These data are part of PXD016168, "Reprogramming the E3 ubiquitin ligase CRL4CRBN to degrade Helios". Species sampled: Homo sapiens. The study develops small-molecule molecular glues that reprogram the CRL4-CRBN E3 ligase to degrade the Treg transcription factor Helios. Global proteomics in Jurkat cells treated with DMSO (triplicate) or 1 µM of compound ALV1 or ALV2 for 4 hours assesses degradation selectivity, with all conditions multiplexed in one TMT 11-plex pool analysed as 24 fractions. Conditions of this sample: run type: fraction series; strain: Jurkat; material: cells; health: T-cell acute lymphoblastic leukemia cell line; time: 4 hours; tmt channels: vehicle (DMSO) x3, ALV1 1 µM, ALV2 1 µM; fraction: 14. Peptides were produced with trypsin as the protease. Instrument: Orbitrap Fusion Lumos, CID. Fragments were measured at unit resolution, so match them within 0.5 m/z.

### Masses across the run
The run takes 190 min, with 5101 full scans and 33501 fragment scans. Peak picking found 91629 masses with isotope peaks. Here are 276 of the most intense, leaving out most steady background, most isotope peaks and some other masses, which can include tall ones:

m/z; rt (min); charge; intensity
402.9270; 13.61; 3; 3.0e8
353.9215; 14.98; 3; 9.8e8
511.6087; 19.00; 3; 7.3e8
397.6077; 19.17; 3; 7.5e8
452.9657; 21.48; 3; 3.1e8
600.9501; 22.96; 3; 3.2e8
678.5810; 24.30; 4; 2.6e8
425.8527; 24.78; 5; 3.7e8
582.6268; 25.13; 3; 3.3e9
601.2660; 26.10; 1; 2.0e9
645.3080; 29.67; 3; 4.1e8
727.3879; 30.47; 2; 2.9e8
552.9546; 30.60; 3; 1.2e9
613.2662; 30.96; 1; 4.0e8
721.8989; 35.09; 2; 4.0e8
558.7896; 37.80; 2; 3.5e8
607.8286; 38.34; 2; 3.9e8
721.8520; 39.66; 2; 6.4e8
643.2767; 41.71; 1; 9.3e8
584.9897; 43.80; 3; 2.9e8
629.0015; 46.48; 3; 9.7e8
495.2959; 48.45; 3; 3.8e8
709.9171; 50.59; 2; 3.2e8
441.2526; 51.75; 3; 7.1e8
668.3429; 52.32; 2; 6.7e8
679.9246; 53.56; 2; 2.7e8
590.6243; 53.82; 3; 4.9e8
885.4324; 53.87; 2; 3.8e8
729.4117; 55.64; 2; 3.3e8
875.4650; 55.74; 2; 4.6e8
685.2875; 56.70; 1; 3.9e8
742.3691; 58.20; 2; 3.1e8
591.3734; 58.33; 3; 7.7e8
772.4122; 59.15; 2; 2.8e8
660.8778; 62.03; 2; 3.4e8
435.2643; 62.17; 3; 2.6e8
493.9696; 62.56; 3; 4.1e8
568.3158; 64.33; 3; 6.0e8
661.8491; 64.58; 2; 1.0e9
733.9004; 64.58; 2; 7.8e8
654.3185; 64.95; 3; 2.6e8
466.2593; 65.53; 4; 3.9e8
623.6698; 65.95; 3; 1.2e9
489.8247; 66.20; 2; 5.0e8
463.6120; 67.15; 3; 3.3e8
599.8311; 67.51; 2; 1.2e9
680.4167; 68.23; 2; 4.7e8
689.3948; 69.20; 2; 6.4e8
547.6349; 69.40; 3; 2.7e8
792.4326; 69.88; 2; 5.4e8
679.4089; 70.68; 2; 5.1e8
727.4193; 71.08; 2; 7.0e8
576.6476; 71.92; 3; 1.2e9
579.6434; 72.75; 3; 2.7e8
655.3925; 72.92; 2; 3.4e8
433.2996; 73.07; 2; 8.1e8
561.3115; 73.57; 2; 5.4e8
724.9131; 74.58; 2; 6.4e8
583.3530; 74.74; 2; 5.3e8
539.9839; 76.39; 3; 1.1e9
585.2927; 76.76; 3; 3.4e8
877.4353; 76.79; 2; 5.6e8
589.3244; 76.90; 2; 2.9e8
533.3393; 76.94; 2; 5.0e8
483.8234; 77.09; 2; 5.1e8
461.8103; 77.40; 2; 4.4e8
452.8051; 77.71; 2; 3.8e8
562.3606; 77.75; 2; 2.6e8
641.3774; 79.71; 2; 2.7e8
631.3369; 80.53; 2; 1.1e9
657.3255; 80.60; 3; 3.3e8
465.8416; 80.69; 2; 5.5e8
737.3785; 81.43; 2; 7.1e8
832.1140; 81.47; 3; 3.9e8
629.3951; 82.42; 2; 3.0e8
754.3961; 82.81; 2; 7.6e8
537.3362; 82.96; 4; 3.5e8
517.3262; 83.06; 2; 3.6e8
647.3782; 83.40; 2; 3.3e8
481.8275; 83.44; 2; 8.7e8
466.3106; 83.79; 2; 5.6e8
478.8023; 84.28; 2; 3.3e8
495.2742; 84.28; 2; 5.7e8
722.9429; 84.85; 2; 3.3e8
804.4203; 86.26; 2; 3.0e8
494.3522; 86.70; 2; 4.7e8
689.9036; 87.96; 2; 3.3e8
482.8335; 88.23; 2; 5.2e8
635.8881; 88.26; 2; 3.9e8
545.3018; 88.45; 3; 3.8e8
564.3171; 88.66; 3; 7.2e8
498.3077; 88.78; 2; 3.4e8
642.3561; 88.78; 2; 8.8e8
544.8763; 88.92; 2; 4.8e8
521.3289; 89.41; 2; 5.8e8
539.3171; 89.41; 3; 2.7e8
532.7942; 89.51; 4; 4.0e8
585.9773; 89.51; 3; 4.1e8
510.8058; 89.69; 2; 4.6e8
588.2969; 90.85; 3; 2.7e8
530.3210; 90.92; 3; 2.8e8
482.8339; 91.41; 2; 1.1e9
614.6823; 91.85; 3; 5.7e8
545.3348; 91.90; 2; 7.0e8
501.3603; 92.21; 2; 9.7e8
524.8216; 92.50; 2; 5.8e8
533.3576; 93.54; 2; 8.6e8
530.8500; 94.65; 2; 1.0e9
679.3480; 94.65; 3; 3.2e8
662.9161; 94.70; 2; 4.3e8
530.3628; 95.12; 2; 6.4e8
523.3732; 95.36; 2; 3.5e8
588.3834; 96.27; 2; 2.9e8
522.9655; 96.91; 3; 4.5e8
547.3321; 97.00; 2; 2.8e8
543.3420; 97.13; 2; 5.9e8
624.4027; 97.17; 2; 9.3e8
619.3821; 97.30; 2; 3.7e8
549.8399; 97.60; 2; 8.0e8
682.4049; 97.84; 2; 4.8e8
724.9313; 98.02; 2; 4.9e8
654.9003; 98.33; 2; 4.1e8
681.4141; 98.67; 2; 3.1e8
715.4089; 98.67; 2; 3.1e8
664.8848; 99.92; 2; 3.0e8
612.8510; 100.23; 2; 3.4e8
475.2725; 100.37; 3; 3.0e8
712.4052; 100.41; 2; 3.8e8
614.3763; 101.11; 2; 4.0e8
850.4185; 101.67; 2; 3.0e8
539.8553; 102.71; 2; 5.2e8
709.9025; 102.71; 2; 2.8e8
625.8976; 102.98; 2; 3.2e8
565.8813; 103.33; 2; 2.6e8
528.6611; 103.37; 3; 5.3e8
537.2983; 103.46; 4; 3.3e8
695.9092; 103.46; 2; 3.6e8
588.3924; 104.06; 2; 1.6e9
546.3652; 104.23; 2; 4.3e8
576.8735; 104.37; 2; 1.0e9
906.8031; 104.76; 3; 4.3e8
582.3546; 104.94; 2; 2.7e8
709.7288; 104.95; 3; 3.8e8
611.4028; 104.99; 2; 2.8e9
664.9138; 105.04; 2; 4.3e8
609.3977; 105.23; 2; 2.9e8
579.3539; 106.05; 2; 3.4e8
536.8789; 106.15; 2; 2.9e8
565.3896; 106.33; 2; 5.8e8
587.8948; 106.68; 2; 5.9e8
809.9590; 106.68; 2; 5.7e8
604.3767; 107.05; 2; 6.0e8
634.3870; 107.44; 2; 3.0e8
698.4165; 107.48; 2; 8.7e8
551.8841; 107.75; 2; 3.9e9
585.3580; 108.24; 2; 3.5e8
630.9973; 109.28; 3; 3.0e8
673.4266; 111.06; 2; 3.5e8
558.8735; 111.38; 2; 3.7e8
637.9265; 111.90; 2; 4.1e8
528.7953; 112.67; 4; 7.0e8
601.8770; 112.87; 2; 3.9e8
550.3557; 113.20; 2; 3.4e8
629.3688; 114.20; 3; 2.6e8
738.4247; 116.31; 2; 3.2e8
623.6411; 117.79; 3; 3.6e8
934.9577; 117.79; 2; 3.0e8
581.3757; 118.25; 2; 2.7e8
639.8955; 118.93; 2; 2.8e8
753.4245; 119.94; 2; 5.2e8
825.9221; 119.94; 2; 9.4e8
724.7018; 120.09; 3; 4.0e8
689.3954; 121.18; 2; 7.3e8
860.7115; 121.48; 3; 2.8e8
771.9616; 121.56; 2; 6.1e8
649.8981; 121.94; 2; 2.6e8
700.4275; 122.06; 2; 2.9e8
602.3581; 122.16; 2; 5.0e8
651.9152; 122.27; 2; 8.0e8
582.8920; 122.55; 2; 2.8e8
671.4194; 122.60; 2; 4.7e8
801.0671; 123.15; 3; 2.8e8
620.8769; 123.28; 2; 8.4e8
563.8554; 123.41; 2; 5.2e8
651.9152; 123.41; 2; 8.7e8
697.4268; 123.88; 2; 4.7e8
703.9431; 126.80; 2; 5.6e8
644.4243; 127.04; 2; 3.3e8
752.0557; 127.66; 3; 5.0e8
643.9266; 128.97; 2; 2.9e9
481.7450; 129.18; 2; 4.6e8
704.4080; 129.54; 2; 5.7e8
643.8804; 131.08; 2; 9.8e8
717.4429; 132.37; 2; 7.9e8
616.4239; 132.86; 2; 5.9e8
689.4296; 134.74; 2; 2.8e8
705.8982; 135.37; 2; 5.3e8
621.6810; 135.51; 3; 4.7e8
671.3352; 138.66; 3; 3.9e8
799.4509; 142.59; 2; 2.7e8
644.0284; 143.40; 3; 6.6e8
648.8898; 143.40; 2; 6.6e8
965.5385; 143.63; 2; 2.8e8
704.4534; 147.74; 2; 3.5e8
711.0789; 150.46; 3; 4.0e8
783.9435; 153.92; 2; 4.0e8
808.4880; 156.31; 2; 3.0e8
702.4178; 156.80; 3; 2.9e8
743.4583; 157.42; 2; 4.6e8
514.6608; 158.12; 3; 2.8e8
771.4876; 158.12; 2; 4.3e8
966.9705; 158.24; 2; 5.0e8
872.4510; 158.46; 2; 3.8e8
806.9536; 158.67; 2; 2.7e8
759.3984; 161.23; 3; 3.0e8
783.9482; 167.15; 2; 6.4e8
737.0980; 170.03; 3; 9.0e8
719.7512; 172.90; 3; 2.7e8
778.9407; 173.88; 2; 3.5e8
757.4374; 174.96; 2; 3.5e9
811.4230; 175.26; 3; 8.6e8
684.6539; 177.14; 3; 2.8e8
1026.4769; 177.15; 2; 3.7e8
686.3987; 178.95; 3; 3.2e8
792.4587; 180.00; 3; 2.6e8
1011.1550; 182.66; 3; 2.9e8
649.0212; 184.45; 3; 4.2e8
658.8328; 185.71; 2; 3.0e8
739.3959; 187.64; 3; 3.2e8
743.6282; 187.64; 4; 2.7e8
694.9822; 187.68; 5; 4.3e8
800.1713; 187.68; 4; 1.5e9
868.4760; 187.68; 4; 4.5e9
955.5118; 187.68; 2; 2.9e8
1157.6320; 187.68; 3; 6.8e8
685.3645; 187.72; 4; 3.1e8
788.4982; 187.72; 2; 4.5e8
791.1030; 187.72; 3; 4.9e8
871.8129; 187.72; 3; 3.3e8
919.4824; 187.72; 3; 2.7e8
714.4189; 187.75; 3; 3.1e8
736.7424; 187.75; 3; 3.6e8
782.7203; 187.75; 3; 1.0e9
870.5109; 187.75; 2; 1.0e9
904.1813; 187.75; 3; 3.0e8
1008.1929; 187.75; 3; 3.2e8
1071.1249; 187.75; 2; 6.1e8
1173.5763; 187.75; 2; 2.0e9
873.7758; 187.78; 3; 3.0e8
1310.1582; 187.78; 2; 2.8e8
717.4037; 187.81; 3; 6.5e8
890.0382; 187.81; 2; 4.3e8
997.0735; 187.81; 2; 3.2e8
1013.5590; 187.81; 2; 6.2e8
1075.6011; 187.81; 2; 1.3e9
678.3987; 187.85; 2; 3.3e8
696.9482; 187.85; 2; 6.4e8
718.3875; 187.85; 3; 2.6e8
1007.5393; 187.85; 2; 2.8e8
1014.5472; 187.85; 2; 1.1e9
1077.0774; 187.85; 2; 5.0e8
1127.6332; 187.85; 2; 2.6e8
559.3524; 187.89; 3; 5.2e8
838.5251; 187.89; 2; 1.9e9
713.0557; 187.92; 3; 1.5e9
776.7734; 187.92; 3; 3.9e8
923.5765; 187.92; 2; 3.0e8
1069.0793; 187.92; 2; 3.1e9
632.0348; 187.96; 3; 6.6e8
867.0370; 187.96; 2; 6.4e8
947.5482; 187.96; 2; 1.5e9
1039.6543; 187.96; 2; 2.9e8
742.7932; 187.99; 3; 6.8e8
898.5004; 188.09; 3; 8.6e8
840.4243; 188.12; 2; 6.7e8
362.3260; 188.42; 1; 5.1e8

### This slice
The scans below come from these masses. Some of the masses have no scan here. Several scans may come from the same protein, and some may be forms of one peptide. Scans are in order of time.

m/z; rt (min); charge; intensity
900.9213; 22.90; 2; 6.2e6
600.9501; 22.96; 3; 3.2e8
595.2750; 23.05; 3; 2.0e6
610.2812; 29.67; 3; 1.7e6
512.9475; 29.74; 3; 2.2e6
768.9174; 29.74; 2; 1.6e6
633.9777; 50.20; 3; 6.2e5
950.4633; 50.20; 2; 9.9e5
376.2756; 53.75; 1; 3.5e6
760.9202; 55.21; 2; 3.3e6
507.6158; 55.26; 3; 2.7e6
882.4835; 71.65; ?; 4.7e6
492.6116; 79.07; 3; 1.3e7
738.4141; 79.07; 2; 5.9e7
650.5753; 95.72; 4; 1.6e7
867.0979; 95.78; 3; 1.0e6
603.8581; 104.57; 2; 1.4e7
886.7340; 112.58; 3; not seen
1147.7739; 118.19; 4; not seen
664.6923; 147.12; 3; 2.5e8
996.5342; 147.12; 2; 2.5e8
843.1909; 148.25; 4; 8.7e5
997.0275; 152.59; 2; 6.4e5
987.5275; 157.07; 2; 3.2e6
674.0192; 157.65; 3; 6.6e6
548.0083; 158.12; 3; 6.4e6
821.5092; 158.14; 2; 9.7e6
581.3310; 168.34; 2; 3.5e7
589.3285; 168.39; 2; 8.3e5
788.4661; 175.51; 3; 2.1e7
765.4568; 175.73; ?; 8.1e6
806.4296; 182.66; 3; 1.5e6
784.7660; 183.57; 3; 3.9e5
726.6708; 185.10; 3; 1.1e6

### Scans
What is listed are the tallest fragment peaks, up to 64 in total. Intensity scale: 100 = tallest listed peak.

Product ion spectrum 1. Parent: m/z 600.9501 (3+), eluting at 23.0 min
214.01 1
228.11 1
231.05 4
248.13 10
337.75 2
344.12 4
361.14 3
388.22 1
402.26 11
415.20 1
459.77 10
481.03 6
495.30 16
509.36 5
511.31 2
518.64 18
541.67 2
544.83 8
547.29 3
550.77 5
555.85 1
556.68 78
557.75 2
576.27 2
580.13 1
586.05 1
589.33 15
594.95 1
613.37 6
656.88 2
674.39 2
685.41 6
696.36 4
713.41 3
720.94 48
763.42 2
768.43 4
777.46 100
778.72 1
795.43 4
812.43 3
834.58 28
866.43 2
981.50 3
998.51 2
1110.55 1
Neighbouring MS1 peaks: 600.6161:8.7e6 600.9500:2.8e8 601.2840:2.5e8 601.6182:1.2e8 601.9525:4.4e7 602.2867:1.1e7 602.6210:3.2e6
Candidate sequences:
1. (tmt)-HGSYEDAVHSGALND [very high, 99%]
Protein: T-complex protein 1 subunit alpha (TCP1, P17987)
Peak annotations:
y2: 248.13
y3: 361.14
y7: 713.41
y8: 812.43
y10: 998.51
b5^2: 402.26
b6^2: 459.77
b7^2: 495.30
b8^2: 544.83
b9^2: 613.37
b11^2: 685.41
b12^2: 720.94
b12^3: 481.03
b13^2: 777.46
b13^3: 518.64
b14^2: 834.58
b14^3: 556.68
y2-NH3: 231.05
y3-NH3: 344.12
y7-NH3: 696.36
y8-NH3: 795.43
y10-NH3: 981.50
b13-H2O^2: 768.43

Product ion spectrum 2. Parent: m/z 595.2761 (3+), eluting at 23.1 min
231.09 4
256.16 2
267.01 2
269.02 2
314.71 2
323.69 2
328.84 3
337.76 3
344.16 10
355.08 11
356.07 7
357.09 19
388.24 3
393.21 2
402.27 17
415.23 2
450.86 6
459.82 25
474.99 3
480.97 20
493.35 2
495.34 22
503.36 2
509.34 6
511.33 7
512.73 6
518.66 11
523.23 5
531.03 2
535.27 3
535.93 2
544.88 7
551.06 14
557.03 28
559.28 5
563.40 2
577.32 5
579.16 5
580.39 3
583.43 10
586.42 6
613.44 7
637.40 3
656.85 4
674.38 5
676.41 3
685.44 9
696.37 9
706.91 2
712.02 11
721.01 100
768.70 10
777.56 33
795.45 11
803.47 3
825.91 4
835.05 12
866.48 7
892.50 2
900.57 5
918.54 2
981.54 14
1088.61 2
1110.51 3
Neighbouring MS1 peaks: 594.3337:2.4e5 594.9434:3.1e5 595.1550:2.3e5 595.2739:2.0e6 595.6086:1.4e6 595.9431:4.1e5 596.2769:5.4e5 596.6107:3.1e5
Against scan 1, this peptide measures about 17.02 Da lighter. The peaks in common include scan 1's b7^2, b8^2, b9^2, b11^2, b12^2, b12^3, b13^2 and b13^3. Shifted by that mass, divided by the ion's charge: scan 1's b14^2 to 825.91, b14^3 to 551.06, y2 to 231.09, y3 to 344.16, y7 to 696.37.
Candidate sequences:
1. (tmt)-HGSYEDAVHSGALN(-nh3)D [moderate, 75%]
2. anything else [very low, 25%]
Protein: T-complex protein 1 subunit alpha (TCP1, P17987), if the peptide is right
Peak annotations:
y2: 231.09
y3: 344.16
y4: 415.23
y6: 559.28
y7: 696.37
y8: 795.45
y9: 866.48
y10: 981.54
y11: 1110.51
y12^2: 637.40
b3: 511.33
b4: 674.38
b4^2: 337.76
b5: 803.47
b5^2: 402.27
b6: 918.54
b6^2: 459.82
b7^2: 495.34
b8: 1088.61
b8^2: 544.88
b9^2: 613.44
b10^2: 656.85
b11^2: 685.44
b12^2: 721.01
b12^3: 480.97
b13^2: 777.56
b13^3: 518.66
b14^2: 825.91
b14^3: 551.06
b3-H2O: 493.35
b11-H2O^2: 676.41
b12-H2O^2: 712.02
b13-H2O^2: 768.70

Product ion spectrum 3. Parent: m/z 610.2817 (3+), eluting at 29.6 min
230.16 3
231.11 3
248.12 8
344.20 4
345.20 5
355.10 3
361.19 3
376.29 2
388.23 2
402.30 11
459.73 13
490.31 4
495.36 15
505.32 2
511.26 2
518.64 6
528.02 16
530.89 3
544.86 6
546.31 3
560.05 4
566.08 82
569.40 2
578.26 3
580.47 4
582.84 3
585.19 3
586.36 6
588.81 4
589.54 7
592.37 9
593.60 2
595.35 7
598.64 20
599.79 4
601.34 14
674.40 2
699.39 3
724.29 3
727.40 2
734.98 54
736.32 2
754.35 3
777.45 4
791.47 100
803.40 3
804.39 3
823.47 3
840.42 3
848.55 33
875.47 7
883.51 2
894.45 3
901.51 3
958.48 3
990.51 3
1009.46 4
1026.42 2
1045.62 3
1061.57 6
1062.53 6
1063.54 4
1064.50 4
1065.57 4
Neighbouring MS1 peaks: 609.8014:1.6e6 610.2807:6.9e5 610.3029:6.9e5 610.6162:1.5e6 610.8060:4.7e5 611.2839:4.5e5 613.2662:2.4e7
Compared with scan 1, this peptide measures about 27.99 Da heavier. The peaks in common include scan 1's b5^2, b6^2, b7^2, b8^2, y2 and y3. Shifted by that mass, divided by the ion's charge: that scan's b11^2 to 699.39, b12^2 to 734.98, b13^2 to 791.47, b13^3 to 528.02, b14^2 to 848.55.
Candidate sequences:
1. (tmt)-HGSYEDAVHS(fo)GALND [high, 85%]
2. anything else [very low, 15%]
Protein: T-complex protein 1 subunit alpha (TCP1, P17987)
Peak annotations:
y2: 248.12
y3: 361.19
y8: 840.42
y10: 1026.42
y11^2: 578.26
b3: 511.26
b4: 674.40
b5: 803.40
b5^2: 402.30
b6^2: 459.73
b7^2: 495.36
b8^2: 544.86
b11^2: 699.39
b12^2: 734.98
b13^2: 791.47
b13^3: 528.02
b14^2: 848.55
b14^3: 566.08

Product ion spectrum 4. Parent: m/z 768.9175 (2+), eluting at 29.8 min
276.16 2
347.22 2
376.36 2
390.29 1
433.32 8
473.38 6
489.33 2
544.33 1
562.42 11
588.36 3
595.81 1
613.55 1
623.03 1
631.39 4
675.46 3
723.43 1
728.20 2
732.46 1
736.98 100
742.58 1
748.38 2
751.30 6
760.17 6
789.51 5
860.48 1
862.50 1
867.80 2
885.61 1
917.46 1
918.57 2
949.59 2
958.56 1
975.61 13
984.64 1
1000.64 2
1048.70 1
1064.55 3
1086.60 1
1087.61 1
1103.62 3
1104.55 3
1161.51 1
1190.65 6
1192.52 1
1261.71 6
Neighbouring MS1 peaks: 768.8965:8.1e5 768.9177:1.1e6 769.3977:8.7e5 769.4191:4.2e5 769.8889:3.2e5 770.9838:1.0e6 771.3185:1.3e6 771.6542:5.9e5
Candidate sequences:
1. (tmt)-C(cam)VVGSQGM(ox)PK(tmt) [high, 90%]
Protein: T-complex protein 1 subunit alpha (TCP1, P17987)
Peak annotations:
y1: 376.36
y2: 473.38
y7: 949.59
b2: 489.33
b3: 588.36
b5: 732.46
b6: 860.48
b8: 1064.55
p-H2O^2: 760.17

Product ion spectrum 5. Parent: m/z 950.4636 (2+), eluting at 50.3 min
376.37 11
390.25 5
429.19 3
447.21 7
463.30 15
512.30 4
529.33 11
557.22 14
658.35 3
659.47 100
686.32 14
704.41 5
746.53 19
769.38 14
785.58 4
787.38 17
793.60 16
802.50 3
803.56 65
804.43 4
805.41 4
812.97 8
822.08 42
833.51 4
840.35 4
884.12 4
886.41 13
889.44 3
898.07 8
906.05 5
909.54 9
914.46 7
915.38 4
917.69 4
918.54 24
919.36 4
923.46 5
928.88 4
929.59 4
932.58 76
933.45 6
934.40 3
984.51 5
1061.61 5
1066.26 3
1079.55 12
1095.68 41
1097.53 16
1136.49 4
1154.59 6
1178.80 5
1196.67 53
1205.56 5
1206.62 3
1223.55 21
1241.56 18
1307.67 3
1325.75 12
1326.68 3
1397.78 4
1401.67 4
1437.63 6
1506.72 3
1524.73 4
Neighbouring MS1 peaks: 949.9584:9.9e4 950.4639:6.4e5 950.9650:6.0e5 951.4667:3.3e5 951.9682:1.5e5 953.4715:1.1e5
Candidate sequences:
1. EQGPYETYEGSPVSK(tmt) [very high, 99%]
Protein: Ribonucleoside-diphosphate reductase large subunit (RRM1, P23921)
Peak annotations:
y1: 376.37
y2: 463.30
y4: 659.47
y5: 746.53
y6: 803.56
y7: 932.58
y8: 1095.68
y9: 1196.67
y10: 1325.75
y12^2: 793.60
y13^2: 822.08
y14^2: 886.41
b6: 704.41
b7: 805.41
b9: 1097.53
b10: 1154.59
b11: 1241.56
b13: 1437.63
b14: 1524.73
y6-H2O: 785.58
y9-H2O: 1178.80
y10-H2O: 1307.67
y13-H2O^2: 812.97
b5-H2O: 557.22
b6-H2O: 686.32
b7-H2O: 787.38
b9-H2O: 1079.55
b10-H2O: 1136.49
b11-H2O: 1223.55
b14-H2O: 1506.72
y6 13C: 804.43
y7 13C: 933.45
y10 13C: 1326.68

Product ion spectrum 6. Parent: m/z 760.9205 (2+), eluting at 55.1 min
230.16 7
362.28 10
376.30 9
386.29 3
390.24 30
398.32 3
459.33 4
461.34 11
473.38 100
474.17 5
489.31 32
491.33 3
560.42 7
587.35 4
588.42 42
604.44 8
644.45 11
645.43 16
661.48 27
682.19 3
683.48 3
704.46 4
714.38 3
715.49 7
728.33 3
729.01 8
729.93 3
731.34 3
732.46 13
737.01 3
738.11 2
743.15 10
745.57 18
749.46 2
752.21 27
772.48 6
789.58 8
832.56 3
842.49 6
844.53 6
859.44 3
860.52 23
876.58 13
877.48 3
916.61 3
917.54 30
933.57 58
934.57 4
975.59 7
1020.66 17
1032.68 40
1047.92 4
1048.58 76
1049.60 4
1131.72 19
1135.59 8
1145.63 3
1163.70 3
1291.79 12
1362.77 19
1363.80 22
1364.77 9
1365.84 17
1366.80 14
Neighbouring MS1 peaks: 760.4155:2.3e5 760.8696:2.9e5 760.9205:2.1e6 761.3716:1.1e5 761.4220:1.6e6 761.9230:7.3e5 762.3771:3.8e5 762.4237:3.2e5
Relative to scan 4, this peptide measures about 15.99 Da lighter. Recurring here: scan 4's b2, b3, b5, b6, y1 and y2. Shifted by that mass: scan 4's b8 to 1048.58, y7 to 933.57.
Candidate sequences:
1. (tmt)-C(cam)VVGSQGMPK(tmt) [very high, 99%]
Protein: T-complex protein 1 subunit alpha (TCP1, P17987)
Peak annotations:
y1: 376.30
y2: 473.38
y3: 604.44
y4: 661.48
y5: 789.58
y6: 876.58
y7: 933.57
y8: 1032.68
y9: 1131.72
b1: 390.24
b2: 489.31
b3: 588.42
b4: 645.43
b5: 732.46
b6: 860.52
b7: 917.54
b8: 1048.58
b9: 1145.63
y3-NH3: 587.35
y4-NH3: 644.45
y5-NH3: 772.48
y6-NH3: 859.44
y7-NH3: 916.61
b5-H2O: 714.38
b6-H2O: 842.49
a1: 362.28
a2: 461.34
a3: 560.42
a5: 704.46
a6: 832.56
p-H2O^2: 752.21
y6 13C: 877.48
y7 13C: 934.57
b8 13C: 1049.60

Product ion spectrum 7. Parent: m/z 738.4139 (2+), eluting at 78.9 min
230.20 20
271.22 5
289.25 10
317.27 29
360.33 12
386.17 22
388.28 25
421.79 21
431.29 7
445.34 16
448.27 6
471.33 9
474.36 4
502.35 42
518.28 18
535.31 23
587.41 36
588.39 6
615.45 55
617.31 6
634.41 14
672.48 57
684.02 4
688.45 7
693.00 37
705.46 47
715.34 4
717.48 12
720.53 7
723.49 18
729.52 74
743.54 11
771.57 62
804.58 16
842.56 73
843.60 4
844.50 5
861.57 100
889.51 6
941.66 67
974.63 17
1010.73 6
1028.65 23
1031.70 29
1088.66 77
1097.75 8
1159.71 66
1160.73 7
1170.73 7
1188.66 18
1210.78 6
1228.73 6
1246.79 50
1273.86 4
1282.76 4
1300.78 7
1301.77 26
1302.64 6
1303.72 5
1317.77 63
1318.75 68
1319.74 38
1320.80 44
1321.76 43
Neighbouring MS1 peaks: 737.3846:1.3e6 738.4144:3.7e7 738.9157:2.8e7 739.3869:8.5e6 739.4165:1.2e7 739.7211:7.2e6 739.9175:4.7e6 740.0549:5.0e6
Candidate sequences:
1. (tmt)-SAGGIGVAVSC(cam)IR [very high, 99%]
Protein: Ribonucleoside-diphosphate reductase large subunit (RRM1, P23921)
Peak annotations:
y3: 448.27
y4: 535.31
y5: 634.41
y6: 705.46
y7: 804.58
y8: 861.57
y9: 974.63
y10: 1031.70
y11: 1088.66
y12: 1159.71
b1: 317.27
b2: 388.28
b3: 445.34
b4: 502.35
b5: 615.45
b6: 672.48
b7: 771.57
b8: 842.56
b9: 941.66
b10: 1028.65
b11: 1188.66
b12: 1301.77
y2-NH3: 271.22
y4-NH3: 518.28
y5-NH3: 617.31
y6-NH3: 688.45
y8-NH3: 844.50
b10-H2O: 1010.73
b11-H2O: 1170.73
a1: 289.25
a2: 360.33
a4: 474.36
a5: 587.41
a7: 743.54
a12: 1273.86
p-H2O^2: 729.52
b12 13C: 1302.64

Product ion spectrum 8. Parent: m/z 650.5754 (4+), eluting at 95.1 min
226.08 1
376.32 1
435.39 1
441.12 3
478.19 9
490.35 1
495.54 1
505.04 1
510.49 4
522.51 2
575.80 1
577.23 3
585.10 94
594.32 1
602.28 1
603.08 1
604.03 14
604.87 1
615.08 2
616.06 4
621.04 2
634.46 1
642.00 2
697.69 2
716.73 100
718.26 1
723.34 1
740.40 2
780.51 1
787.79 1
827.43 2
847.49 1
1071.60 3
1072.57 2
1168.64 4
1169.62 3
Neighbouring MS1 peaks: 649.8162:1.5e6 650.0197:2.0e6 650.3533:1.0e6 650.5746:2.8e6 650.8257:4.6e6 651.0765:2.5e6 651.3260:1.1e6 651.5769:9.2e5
Candidate sequences:
1. (tmt)-DVHHEPVYPQPPFSYSDLSR [very high, 99%]
Protein: DNA polymerase alpha subunit B (POLA2, Q14181)
Peak annotations:
y5: 577.23
y9: 1071.60
y10: 1168.64
y10^2: 585.10
b8^2: 604.03
b10^2: 716.73
b10^3: 478.19
b11^3: 510.49
y9 13C: 1072.57

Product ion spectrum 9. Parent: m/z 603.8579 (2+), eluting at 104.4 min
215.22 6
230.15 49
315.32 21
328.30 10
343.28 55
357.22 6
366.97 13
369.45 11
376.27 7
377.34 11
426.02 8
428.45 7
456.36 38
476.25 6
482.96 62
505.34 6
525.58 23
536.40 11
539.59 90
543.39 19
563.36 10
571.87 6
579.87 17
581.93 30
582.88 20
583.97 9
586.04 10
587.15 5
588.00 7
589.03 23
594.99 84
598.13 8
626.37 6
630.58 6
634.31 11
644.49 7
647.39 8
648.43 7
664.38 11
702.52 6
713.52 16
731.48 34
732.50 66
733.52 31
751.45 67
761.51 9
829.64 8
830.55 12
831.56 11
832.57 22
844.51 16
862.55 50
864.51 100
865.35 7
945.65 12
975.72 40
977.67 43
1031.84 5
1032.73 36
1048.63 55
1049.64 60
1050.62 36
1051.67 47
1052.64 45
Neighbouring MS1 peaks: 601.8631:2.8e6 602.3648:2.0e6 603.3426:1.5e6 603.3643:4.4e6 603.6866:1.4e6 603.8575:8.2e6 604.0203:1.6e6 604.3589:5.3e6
Candidate sequences:
1. (tmt)-LISTSMLGR [very high, 99%]
Protein: Ribonuclease H2 subunit A (RNASEH2A, O75792)
Peak annotations:
y4: 476.25
y5: 563.36
y6: 664.38
y7: 751.45
y7^2: 376.27
y8: 864.51
b1: 343.28
b2: 456.36
b3: 543.39
b4: 644.49
b5: 731.48
b6: 862.55
b7: 975.72
b8: 1032.73
y2-NH3: 215.22
y3-NH3: 328.30
y6-NH3: 647.39
b4-H2O: 626.37
b5-H2O: 713.52
b6-H2O: 844.51
a1: 315.32
a2: 428.45
p-H2O^2: 594.99
y8 13C: 865.35

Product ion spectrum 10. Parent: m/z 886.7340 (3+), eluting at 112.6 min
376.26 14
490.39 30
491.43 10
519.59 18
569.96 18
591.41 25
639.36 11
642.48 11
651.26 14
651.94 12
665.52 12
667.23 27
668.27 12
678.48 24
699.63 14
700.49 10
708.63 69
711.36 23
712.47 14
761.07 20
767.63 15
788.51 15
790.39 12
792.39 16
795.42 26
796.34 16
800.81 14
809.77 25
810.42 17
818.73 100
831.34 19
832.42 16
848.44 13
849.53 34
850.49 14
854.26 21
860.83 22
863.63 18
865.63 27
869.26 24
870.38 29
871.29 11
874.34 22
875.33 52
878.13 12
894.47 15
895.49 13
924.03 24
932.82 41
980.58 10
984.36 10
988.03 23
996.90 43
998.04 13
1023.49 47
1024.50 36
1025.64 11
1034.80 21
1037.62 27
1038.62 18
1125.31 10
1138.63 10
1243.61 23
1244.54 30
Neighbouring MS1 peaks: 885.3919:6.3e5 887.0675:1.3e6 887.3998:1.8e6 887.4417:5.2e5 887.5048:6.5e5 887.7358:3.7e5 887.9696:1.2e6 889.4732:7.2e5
Candidate sequences:
1. FMC(cam)EVQVEGYNYTGMGNSTNK(tmt) [very high, 99%]
Protein: ATP-dependent RNA helicase A (DHX9, Q08211)
Peak annotations:
y1: 376.26
y2: 490.39
y3: 591.41
y4: 678.48
y5: 792.39
y6: 849.53
y7: 980.58
y8: 1037.62
y9: 1138.63
y9^2: 569.96
y11^2: 708.63
y13^2: 818.73
y15^2: 932.82
y16^2: 996.90
b5: 667.23
b6: 795.42
b7: 894.47
b8: 1023.49
b10: 1243.61
b12^2: 761.07
a5: 639.36
y2 13C: 491.43
b5 13C: 668.27
b6 13C: 796.34
y6 13C: 850.49
b8 13C: 1024.50
y8 13C: 1038.62

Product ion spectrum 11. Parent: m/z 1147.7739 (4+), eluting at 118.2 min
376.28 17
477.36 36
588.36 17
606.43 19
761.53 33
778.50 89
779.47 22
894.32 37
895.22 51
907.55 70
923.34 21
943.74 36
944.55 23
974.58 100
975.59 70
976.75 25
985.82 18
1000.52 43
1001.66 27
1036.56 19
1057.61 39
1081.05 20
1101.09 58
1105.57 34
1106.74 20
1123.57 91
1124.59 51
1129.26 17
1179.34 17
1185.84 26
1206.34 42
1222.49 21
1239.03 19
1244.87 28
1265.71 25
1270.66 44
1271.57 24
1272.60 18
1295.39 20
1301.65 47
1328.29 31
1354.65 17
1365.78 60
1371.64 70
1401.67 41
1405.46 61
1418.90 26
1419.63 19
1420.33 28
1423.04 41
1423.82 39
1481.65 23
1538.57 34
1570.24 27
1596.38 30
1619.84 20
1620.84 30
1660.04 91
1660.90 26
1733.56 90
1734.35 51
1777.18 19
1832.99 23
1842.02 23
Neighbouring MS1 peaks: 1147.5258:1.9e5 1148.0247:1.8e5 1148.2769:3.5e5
Candidate sequences:
1. (tmt)-VESSEN(deam)VPSPTHPPVVINAADDDEDDDDQFSEEGDETK(tmt) [low, 45%]
2. (tmt)-VESSENVPSPTHPPVVINAADDDEDDDDQFSEEGDETK(tmt) isolated at M+1 [very low, 15%]
3. (tmt)-VESSENVPSPTHPPVVIN(deam)AADDDEDDDDQFSEEGDETK(tmt) [very low, 15%]
4. anything else [very low, 25%]
Protein: Zinc finger CCCH domain-containing protein 11A (ZC3H11A, O75152), if the peptide is right
Peak annotations (top candidate):
y1: 376.28
y2: 477.36
y3: 606.43
y5: 778.50
y6: 907.55
y7: 1036.56
y8: 1123.57
y9: 1270.66
y21^2: 1295.39
b5: 761.53
b17^2: 1000.52
b18^2: 1057.61
b24^2: 1365.78
b25^2: 1423.04
b27^2: 1538.57
b29^2: 1660.04
b30^2: 1733.56
b31^2: 1777.18
y3-H2O: 588.36
y5 13C: 779.47
y8 13C: 1124.59
y9 13C: 1271.57

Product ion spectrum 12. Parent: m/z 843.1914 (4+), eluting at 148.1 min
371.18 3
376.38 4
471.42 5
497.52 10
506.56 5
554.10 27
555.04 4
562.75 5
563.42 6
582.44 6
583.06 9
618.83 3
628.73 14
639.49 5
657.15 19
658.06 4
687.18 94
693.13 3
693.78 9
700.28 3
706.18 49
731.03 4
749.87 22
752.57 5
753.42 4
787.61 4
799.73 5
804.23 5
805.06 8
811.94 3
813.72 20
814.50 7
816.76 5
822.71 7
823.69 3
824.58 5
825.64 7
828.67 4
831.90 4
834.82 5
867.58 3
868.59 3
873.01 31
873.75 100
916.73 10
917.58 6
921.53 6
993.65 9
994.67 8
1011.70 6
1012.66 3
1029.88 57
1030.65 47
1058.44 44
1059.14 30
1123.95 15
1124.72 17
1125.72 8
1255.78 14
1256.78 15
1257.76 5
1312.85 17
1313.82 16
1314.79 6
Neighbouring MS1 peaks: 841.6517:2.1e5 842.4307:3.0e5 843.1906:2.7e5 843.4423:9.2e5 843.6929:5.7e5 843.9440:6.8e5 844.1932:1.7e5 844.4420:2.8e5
Candidate sequences:
1. (tmt)-QLPALDGSLMGPESPPAQEEEAPVSPHK(tmt) [high, 90%]
Protein: Protein KRI1 homolog (KRI1, Q8N9T8)
Peak annotations:
y1: 376.38
y13^2: 824.58
y14^2: 873.01
y15^2: 916.73
y17^2: 1029.88
y18^2: 1058.44
y18^3: 706.18
y19^2: 1123.95
y19^3: 749.87
b2: 471.42
b4: 639.49
b5: 752.57
b6: 867.58
b8: 1011.70
b9: 1124.72
b10: 1255.78
b10^2: 628.73
b11: 1312.85
b11^2: 657.15
b14^2: 813.72
b8-H2O: 993.65
b8 13C: 1012.66
b9 13C: 1125.72
b11 13C: 1313.82

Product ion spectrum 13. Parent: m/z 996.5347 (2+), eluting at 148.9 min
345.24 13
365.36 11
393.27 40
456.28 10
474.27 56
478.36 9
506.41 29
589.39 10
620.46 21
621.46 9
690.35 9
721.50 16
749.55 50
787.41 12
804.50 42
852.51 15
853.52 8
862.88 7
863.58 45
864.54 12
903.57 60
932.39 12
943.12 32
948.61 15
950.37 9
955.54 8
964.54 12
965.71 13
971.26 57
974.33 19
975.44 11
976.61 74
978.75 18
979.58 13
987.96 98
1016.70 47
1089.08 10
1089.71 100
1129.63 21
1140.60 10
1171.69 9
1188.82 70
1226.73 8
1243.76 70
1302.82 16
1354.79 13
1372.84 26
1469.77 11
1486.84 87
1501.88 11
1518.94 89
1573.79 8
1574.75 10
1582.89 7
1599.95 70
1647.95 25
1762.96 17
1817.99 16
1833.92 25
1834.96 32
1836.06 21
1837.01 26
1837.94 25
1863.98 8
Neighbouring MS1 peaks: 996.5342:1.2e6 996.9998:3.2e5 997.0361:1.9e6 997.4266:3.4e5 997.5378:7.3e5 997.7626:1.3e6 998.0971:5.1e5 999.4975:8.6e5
Candidate sequences:
1. (tmt)-YINENLIVNTDELGR [very high, 99%]
Protein: T-complex protein 1 subunit alpha (TCP1, P17987)
Peak annotations:
y3: 345.24
y4: 474.27
y5: 589.39
y6: 690.35
y7: 804.50
y8: 903.57
y9: 1016.70
y10: 1129.63
y11: 1243.76
y12: 1372.84
y13: 1486.84
y14: 1599.95
b1: 393.27
b2: 506.41
b3: 620.46
b4: 749.55
b5: 863.58
b6: 976.61
b7: 1089.71
b8: 1188.82
b9: 1302.82
b11: 1518.94
b12: 1647.95
b14: 1817.99
y4-H2O: 456.28
y7-NH3: 787.41
y11-NH3: 1226.73
y12-H2O: 1354.79
y13-NH3: 1469.77
y14-NH3: 1582.89
b8-NH3: 1171.69
b11-NH3: 1501.88
a1: 365.36
a2: 478.36
a4: 721.50
a6: 948.61
p-H2O^2: 987.96
b3 13C: 621.46
b5 13C: 864.54

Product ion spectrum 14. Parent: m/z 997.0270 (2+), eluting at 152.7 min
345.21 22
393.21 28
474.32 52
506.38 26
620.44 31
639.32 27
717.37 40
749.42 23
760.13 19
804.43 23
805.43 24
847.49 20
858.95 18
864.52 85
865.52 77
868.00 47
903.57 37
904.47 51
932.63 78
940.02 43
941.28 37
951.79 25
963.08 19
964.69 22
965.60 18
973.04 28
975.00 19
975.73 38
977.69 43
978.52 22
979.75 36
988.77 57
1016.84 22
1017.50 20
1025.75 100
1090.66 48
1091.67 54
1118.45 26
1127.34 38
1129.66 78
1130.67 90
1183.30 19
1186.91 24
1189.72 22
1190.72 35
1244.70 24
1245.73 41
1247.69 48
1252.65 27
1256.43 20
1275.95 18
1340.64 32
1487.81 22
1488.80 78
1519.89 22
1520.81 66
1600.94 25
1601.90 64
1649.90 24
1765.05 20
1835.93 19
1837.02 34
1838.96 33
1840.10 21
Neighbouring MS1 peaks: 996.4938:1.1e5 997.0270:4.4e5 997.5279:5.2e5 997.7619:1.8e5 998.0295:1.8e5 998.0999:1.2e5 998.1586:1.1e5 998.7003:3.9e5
Relative to scan 13, the neutral mass is about 0.98 Da heavier. Recurring here: that scan's b2, b3, b4, y3, y4, y7, y8 and y10.
Candidate sequences:
1. (tmt)-YINEN(deam)LIVNTDELGR [very high, 99%]
Protein: T-complex protein 1 subunit alpha (TCP1, P17987)
Peak annotations:
y3: 345.21
y4: 474.32
y7: 804.43
y8: 903.57
y10: 1129.66
y11: 1244.70
y13: 1487.81
y14: 1600.94
b1: 393.21
b2: 506.38
b3: 620.44
b4: 749.42
b5: 864.52
b6: 977.69
b7: 1090.66
b8: 1189.72
b11: 1519.89
b5-NH3: 847.49
b6 13C: 978.52

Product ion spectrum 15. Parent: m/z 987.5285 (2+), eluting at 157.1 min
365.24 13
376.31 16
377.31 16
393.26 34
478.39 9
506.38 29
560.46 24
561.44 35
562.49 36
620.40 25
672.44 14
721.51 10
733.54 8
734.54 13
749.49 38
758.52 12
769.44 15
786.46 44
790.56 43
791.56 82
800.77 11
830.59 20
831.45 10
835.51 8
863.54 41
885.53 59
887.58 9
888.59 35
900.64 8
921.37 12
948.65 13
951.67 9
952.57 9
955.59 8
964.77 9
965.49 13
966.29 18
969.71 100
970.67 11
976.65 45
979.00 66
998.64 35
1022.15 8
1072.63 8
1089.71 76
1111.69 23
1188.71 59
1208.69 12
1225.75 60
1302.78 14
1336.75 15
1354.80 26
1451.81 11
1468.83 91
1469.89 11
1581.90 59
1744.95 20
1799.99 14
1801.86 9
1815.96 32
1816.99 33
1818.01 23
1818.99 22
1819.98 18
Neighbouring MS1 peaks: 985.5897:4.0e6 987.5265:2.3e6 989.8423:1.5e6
Candidate sequences:
1. (tmt)-YINENLIVNTD(-h2o)ELGR [low, 40%]
2. (tmt)-YINENLIVNT(-h2o)DELGR [very low, 30%]
3. (tmt)-YINENLIVNTDE(-h2o)LGR [very low, 15%]
4. anything else [very low, 15%]
These differ only in where the modification sits.
Protein: T-complex protein 1 subunit alpha (TCP1, P17987)
Peak annotations (top candidate):
y6: 672.44
y7: 786.46
y8: 885.53
y9: 998.64
y10: 1111.69
y11: 1225.75
y12: 1354.80
y13: 1468.83
y14: 1581.90
y14^2: 791.56
b1: 393.26
b2: 506.38
b3: 620.40
b4: 749.49
b5: 863.54
b6: 976.65
b7: 1089.71
b8: 1188.71
b9: 1302.78
b14: 1799.99
y7-NH3: 769.44
y11-NH3: 1208.69
y12-H2O: 1336.75
y13-NH3: 1451.81
b7-NH3: 1072.63
a1: 365.24
a2: 478.39
a4: 721.51
a5: 835.51
a6: 948.65
p-H2O^2: 979.00
y13 13C: 1469.89

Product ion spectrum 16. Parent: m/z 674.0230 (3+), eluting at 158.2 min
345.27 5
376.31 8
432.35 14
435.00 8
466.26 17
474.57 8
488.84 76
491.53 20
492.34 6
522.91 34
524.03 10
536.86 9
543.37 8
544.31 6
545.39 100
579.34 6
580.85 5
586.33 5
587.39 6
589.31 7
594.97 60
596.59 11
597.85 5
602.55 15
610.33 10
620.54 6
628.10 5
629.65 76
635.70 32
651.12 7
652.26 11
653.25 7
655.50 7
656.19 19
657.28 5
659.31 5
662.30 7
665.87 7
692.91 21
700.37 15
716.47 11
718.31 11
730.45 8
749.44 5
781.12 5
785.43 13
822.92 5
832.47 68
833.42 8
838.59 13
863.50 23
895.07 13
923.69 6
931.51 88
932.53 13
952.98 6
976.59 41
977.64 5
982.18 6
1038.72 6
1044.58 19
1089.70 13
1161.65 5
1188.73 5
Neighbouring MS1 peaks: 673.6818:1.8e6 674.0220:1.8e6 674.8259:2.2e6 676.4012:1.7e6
Against scan 13, this peptide measures about 27.99 Da heavier. Shared peaks include that scan's b3, b4, b5, b6, b7, b8, y3 and y5. Shifted by that mass: that scan's y6 to 718.31, y7 to 832.47, y8 to 931.51, y9 to 1044.58.
Candidate sequences:
1. (tmt)-YINENLIVNT(fo)DELGR [high, 90%]
Protein: T-complex protein 1 subunit alpha (TCP1, P17987)
Peak annotations:
y3: 345.27
y5: 589.31
y6: 718.31
y7: 832.47
y8: 931.51
y8^2: 466.26
y9: 1044.58
y9^2: 522.91
y10^2: 579.34
b3: 620.54
b4: 749.44
b5: 863.50
b5^2: 432.35
b6: 976.59
b6^2: 488.84
b7: 1089.70
b7^2: 545.39
b8: 1188.73
b8^2: 594.97
b9^2: 652.26
b10^2: 716.47
b12^2: 838.59
b13^2: 895.07
b14^2: 923.69
y6-H2O: 700.37
y7 13C: 833.42
y8 13C: 932.53
b6 13C: 977.64

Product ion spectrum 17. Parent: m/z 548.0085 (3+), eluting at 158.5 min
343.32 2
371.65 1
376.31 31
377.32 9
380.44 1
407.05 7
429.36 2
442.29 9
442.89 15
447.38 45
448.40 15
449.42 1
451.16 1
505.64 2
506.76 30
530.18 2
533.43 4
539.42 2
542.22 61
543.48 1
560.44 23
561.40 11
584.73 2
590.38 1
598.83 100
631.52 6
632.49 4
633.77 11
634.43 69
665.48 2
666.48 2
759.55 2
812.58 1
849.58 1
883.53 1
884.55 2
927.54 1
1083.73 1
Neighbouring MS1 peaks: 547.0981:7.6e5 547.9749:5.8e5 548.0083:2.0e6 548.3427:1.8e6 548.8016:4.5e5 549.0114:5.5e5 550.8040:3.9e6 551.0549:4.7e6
Candidate sequences:
1. (tmt)-IPPQFAQAIAK(tmt) [very high, 99%]
Protein: Kelch repeat and BTB domain-containing protein 8 (KBTBD8, Q8NFY9)
Peak annotations:
y1: 376.31
y2: 447.38
y3: 560.44
y4: 631.52
y5: 759.55
b1: 343.32
b4: 665.48
b5: 812.58
b6: 883.53
b6^2: 442.29
b7^2: 506.76
b9^2: 598.83
b10^2: 633.77
y2-H2O: 429.36
y1 13C: 377.32
y2 13C: 448.40
y3 13C: 561.40

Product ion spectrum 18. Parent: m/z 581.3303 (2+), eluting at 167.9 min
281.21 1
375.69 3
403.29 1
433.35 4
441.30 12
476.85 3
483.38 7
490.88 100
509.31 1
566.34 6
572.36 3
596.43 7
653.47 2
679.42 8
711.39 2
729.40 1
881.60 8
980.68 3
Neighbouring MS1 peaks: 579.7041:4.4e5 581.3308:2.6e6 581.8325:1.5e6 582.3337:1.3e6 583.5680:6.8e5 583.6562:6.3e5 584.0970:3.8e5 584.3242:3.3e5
Candidate sequences:
1. (tmt)-GPVLGPMVY [very high, 99%]
Protein: Ribonuclease H2 subunit A (RNASEH2A, O75792)
Peak annotations:
y2: 281.21
y4: 509.31
y5: 566.34
y6: 679.42
b3: 483.38
b4: 596.43
b5: 653.47
b7: 881.60
b8: 980.68
p-H2O^2: 572.36

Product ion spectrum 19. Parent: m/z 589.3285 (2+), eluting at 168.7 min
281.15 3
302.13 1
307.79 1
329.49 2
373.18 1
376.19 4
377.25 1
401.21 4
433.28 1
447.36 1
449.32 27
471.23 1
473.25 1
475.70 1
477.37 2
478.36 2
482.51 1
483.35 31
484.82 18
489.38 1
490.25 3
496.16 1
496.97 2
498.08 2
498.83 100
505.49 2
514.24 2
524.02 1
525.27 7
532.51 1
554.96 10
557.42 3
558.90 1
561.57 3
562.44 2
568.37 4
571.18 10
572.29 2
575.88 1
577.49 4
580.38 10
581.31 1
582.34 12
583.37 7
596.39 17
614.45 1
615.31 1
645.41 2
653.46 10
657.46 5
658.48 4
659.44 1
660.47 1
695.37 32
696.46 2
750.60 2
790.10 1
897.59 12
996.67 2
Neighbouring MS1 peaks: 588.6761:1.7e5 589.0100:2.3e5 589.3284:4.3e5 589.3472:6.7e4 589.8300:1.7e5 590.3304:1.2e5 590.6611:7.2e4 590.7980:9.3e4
Compared with scan 18, this peptide measures about 16.00 Da heavier. Shared peaks include that scan's b3, b4, b5 and y2. Moved by the same mass: that scan's b7 to 897.59, b8 to 996.67, y4 to 525.27, y5 to 582.34, y6 to 695.37.
Candidate sequences:
1. (tmt)-GPVLGPM(ox)VY [very high, 99%]
Protein: Ribonuclease H2 subunit A (RNASEH2A, O75792)
Peak annotations:
y2: 281.15
y4: 525.27
y5: 582.34
y6: 695.37
b3: 483.35
b4: 596.39
b5: 653.46
b7: 897.59
b8: 996.67
a4: 568.37
p-H2O^2: 580.38
y6 13C: 696.46

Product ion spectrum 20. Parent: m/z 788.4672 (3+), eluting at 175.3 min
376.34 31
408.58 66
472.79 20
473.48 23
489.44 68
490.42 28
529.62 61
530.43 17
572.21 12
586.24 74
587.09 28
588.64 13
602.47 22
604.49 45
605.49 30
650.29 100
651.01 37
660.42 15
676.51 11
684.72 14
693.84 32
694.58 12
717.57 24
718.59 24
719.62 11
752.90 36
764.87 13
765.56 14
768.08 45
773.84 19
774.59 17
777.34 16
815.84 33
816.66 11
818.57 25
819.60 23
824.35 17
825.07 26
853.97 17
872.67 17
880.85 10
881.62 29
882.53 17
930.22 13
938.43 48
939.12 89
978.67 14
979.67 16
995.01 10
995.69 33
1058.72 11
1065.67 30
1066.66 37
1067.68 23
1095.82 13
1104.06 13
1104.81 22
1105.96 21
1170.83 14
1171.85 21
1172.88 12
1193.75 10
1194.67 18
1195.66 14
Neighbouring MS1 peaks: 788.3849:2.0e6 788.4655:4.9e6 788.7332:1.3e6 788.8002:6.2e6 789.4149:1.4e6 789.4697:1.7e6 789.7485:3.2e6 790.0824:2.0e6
Candidate sequences:
1. (tmt)-K(tmt)LDELIQSC(cam)TLDLK(tmt) [very high, 99%]
Protein: Transcription factor E2F3 (E2F3, O00716)
Peak annotations:
y1: 376.34
y2: 489.44
y3: 604.49
y4: 717.57
y5: 818.57
y6: 978.67
y7: 1065.67
y8: 1193.75
b3^2: 408.58
b5^2: 529.62
b6: 1170.83
b6^2: 586.24
b7^2: 650.29
b8^2: 693.84
b9^2: 773.84
b11^2: 880.85
b12^2: 938.43
y2 13C: 490.42

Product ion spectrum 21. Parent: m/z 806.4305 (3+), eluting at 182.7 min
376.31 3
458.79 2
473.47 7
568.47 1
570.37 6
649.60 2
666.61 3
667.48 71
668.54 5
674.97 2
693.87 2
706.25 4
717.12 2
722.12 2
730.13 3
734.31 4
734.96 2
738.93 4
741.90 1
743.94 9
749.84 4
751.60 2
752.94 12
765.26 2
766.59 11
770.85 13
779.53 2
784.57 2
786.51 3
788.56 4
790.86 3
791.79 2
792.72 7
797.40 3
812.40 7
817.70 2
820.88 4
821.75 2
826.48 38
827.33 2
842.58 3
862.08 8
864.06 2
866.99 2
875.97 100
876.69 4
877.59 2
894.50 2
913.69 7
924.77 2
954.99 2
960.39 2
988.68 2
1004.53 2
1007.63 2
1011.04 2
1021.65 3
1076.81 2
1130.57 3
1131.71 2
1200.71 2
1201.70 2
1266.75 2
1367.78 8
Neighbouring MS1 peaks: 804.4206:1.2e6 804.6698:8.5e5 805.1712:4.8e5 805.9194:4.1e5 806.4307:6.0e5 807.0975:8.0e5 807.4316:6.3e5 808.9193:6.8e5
Candidate sequences:
1. (tmt)-FLEDC(cam)IQMTHFVPPPK(tmt) [very high, 99%]
Protein: ATP-dependent RNA helicase A (DHX9, Q08211)
Peak annotations:
y1: 376.31
y2: 473.47
y3: 570.37
y4: 667.48
y5: 766.59
y6: 913.69
y10^2: 706.25
y12^2: 842.58
b4: 734.31
b9: 1367.78
b10^2: 752.94
b11^2: 826.48
b12^2: 875.97
b10-H2O^2: 743.94
y4 13C: 668.54

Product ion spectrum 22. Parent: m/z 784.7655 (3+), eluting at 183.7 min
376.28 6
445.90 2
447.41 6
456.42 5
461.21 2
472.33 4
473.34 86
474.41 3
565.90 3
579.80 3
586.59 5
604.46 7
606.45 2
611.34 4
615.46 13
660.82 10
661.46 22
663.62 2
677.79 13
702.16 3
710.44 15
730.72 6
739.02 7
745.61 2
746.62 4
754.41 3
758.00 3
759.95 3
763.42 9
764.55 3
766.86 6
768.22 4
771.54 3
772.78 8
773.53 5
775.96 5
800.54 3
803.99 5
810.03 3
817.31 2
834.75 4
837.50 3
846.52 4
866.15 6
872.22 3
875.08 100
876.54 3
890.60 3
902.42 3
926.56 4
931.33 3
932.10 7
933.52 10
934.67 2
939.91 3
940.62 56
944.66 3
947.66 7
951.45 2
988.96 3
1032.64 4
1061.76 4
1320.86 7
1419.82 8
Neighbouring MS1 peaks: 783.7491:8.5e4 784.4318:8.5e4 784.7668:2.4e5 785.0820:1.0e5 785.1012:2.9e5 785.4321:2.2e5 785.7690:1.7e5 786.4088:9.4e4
Relative to scan 6, the neutral mass is about 831.45 Da heavier. Recurring here: that scan's y1, y2, y3, y4, y6, y7 and y8. Moved by the same mass: scan 6's b2 to 1320.86 (b10 here), b3 to 1419.82 (b11 here).
Candidate sequences:
1. (tmt)-LISGYALNC(cam)VVGSQGMPK(tmt) [very high, 99%]
Protein: T-complex protein 1 subunit alpha (TCP1, P17987)
Peak annotations:
y1: 376.28
y2: 473.34
y3: 604.46
y4: 661.46
y6: 876.54
y7: 933.52
y8: 1032.64
y12^2: 759.95
b2: 456.42
b5: 763.42
b7: 947.66
b8: 1061.76
b9^2: 611.34
b10: 1320.86
b10^2: 660.82
b11: 1419.82
b11^2: 710.44
b12^2: 739.02
b14^2: 846.52
b15^2: 875.08
b16^2: 940.62
y2 13C: 474.41
b5 13C: 764.55
y7 13C: 934.67

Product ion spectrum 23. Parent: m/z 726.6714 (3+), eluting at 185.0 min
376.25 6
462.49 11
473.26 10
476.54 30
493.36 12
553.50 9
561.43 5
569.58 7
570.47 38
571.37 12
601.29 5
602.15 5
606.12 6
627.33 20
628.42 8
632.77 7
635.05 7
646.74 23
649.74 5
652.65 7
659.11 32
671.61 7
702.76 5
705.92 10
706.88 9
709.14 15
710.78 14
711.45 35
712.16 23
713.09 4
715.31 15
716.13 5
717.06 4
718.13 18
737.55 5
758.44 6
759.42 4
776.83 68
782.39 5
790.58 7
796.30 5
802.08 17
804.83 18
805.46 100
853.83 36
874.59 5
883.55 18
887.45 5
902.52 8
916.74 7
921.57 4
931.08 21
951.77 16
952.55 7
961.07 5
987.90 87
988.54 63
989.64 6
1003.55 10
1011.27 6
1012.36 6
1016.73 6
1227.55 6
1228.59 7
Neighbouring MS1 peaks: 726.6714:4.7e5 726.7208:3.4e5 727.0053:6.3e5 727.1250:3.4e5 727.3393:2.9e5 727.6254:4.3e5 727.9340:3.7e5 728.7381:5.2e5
Candidate sequences:
1. (tmt)-HGHFGWPGWEMGPPGNW [very high, 99%]
Protein: Sequestosome-1 (SQSTM1, Q13501)
Peak annotations:
y3: 376.25
y4: 473.26
y5: 570.47
y6: 627.33
y7: 758.44
y8: 887.45
y11: 1227.55
b3: 561.43
b6: 951.77
b6^2: 476.54
b8^2: 553.50
b9^2: 646.74
b10^2: 710.78
b11^2: 776.83
b12^2: 804.83
b13^2: 853.83
b16^2: 987.90
b16^3: 659.11
y5 13C: 571.37
y6 13C: 628.42

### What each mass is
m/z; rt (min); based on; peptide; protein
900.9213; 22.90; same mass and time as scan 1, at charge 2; (tmt)-HGSYEDAVHSGALND; TCP1
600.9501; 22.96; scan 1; (tmt)-HGSYEDAVHSGALND; TCP1
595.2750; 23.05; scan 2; (tmt)-HGSYEDAVHSGALN(-nh3)D (uncertain); TCP1, if the peptide is right
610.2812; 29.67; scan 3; (tmt)-HGSYEDAVHS(fo)GALND; TCP1
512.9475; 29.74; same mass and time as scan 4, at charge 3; (tmt)-C(cam)VVGSQGM(ox)PK(tmt); TCP1
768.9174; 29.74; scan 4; (tmt)-C(cam)VVGSQGM(ox)PK(tmt); TCP1
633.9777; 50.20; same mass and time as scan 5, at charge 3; EQGPYETYEGSPVSK(tmt); RRM1
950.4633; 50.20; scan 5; EQGPYETYEGSPVSK(tmt); RRM1
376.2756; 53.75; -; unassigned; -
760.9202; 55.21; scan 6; (tmt)-C(cam)VVGSQGMPK(tmt); TCP1
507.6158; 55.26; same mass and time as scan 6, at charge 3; (tmt)-C(cam)VVGSQGMPK(tmt); TCP1
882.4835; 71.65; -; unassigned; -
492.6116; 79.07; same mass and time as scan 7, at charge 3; (tmt)-SAGGIGVAVSC(cam)IR; RRM1
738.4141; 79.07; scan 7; (tmt)-SAGGIGVAVSC(cam)IR; RRM1
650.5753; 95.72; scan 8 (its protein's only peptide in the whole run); (tmt)-DVHHEPVYPQPPFSYSDLSR; POLA2 (rests on one peptide)
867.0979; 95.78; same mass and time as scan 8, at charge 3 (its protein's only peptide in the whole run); (tmt)-DVHHEPVYPQPPFSYSDLSR; POLA2 (rests on one peptide)
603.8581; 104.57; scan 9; (tmt)-LISTSMLGR; RNASEH2A
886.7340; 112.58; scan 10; FMC(cam)EVQVEGYNYTGMGNSTNK(tmt); DHX9
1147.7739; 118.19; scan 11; (tmt)-VESSEN(deam)VPSPTHPPVVINAADDDEDDDDQFSEEGDETK(tmt) (only a guess); ZC3H11A, if the peptide is right
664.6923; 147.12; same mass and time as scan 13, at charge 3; (tmt)-YINENLIVNTDELGR; TCP1
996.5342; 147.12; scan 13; (tmt)-YINENLIVNTDELGR; TCP1
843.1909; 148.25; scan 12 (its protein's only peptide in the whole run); (tmt)-QLPALDGSLMGPESPPAQEEEAPVSPHK(tmt); KRI1 (rests on one peptide)
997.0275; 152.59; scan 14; (tmt)-YINEN(deam)LIVNTDELGR; TCP1
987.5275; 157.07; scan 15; (tmt)-YINENLIVNTD(-h2o)ELGR (site uncertain); TCP1
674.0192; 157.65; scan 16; (tmt)-YINENLIVNT(fo)DELGR; TCP1
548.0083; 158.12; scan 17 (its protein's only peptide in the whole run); (tmt)-IPPQFAQAIAK(tmt); KBTBD8 (rests on one peptide)
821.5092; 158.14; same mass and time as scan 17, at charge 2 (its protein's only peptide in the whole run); (tmt)-IPPQFAQAIAK(tmt); KBTBD8 (rests on one peptide)
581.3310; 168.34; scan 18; (tmt)-GPVLGPMVY; RNASEH2A
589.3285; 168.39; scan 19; (tmt)-GPVLGPM(ox)VY; RNASEH2A
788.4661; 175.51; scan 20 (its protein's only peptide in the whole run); (tmt)-K(tmt)LDELIQSC(cam)TLDLK(tmt); E2F3 (rests on one peptide)
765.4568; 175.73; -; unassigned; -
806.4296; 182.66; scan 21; (tmt)-FLEDC(cam)IQMTHFVPPPK(tmt); DHX9
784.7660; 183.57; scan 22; (tmt)-LISGYALNC(cam)VVGSQGMPK(tmt); TCP1
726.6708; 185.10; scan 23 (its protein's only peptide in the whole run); (tmt)-HGHFGWPGWEMGPPGNW; SQSTM1 (rests on one peptide)

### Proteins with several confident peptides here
- Scans 1, 3, 4, 6, 13, 14, 15, 16 and 22: 4 peptides of T-complex protein 1 subunit alpha (TCP1, P17987). These scans cover residues 131-145, 210-227 and 542-556 of its 556 residues. Scan 2 may belong here too.
- Scans 5 and 7: 2 peptides of Ribonucleoside-diphosphate reductase large subunit (RRM1, P23921). These scans cover residues 244-256 and 549-563 of its 792 residues.
- Scans 9, 18 and 19: 2 peptides of Ribonuclease H2 subunit A (RNASEH2A, O75792). These scans cover residues 39-47 and 100-108 of its 299 residues.
- Scans 10 and 21: 2 peptides of ATP-dependent RNA helicase A (DHX9, Q08211). These scans cover residues 34-54 and 574-589 of its 1270 residues.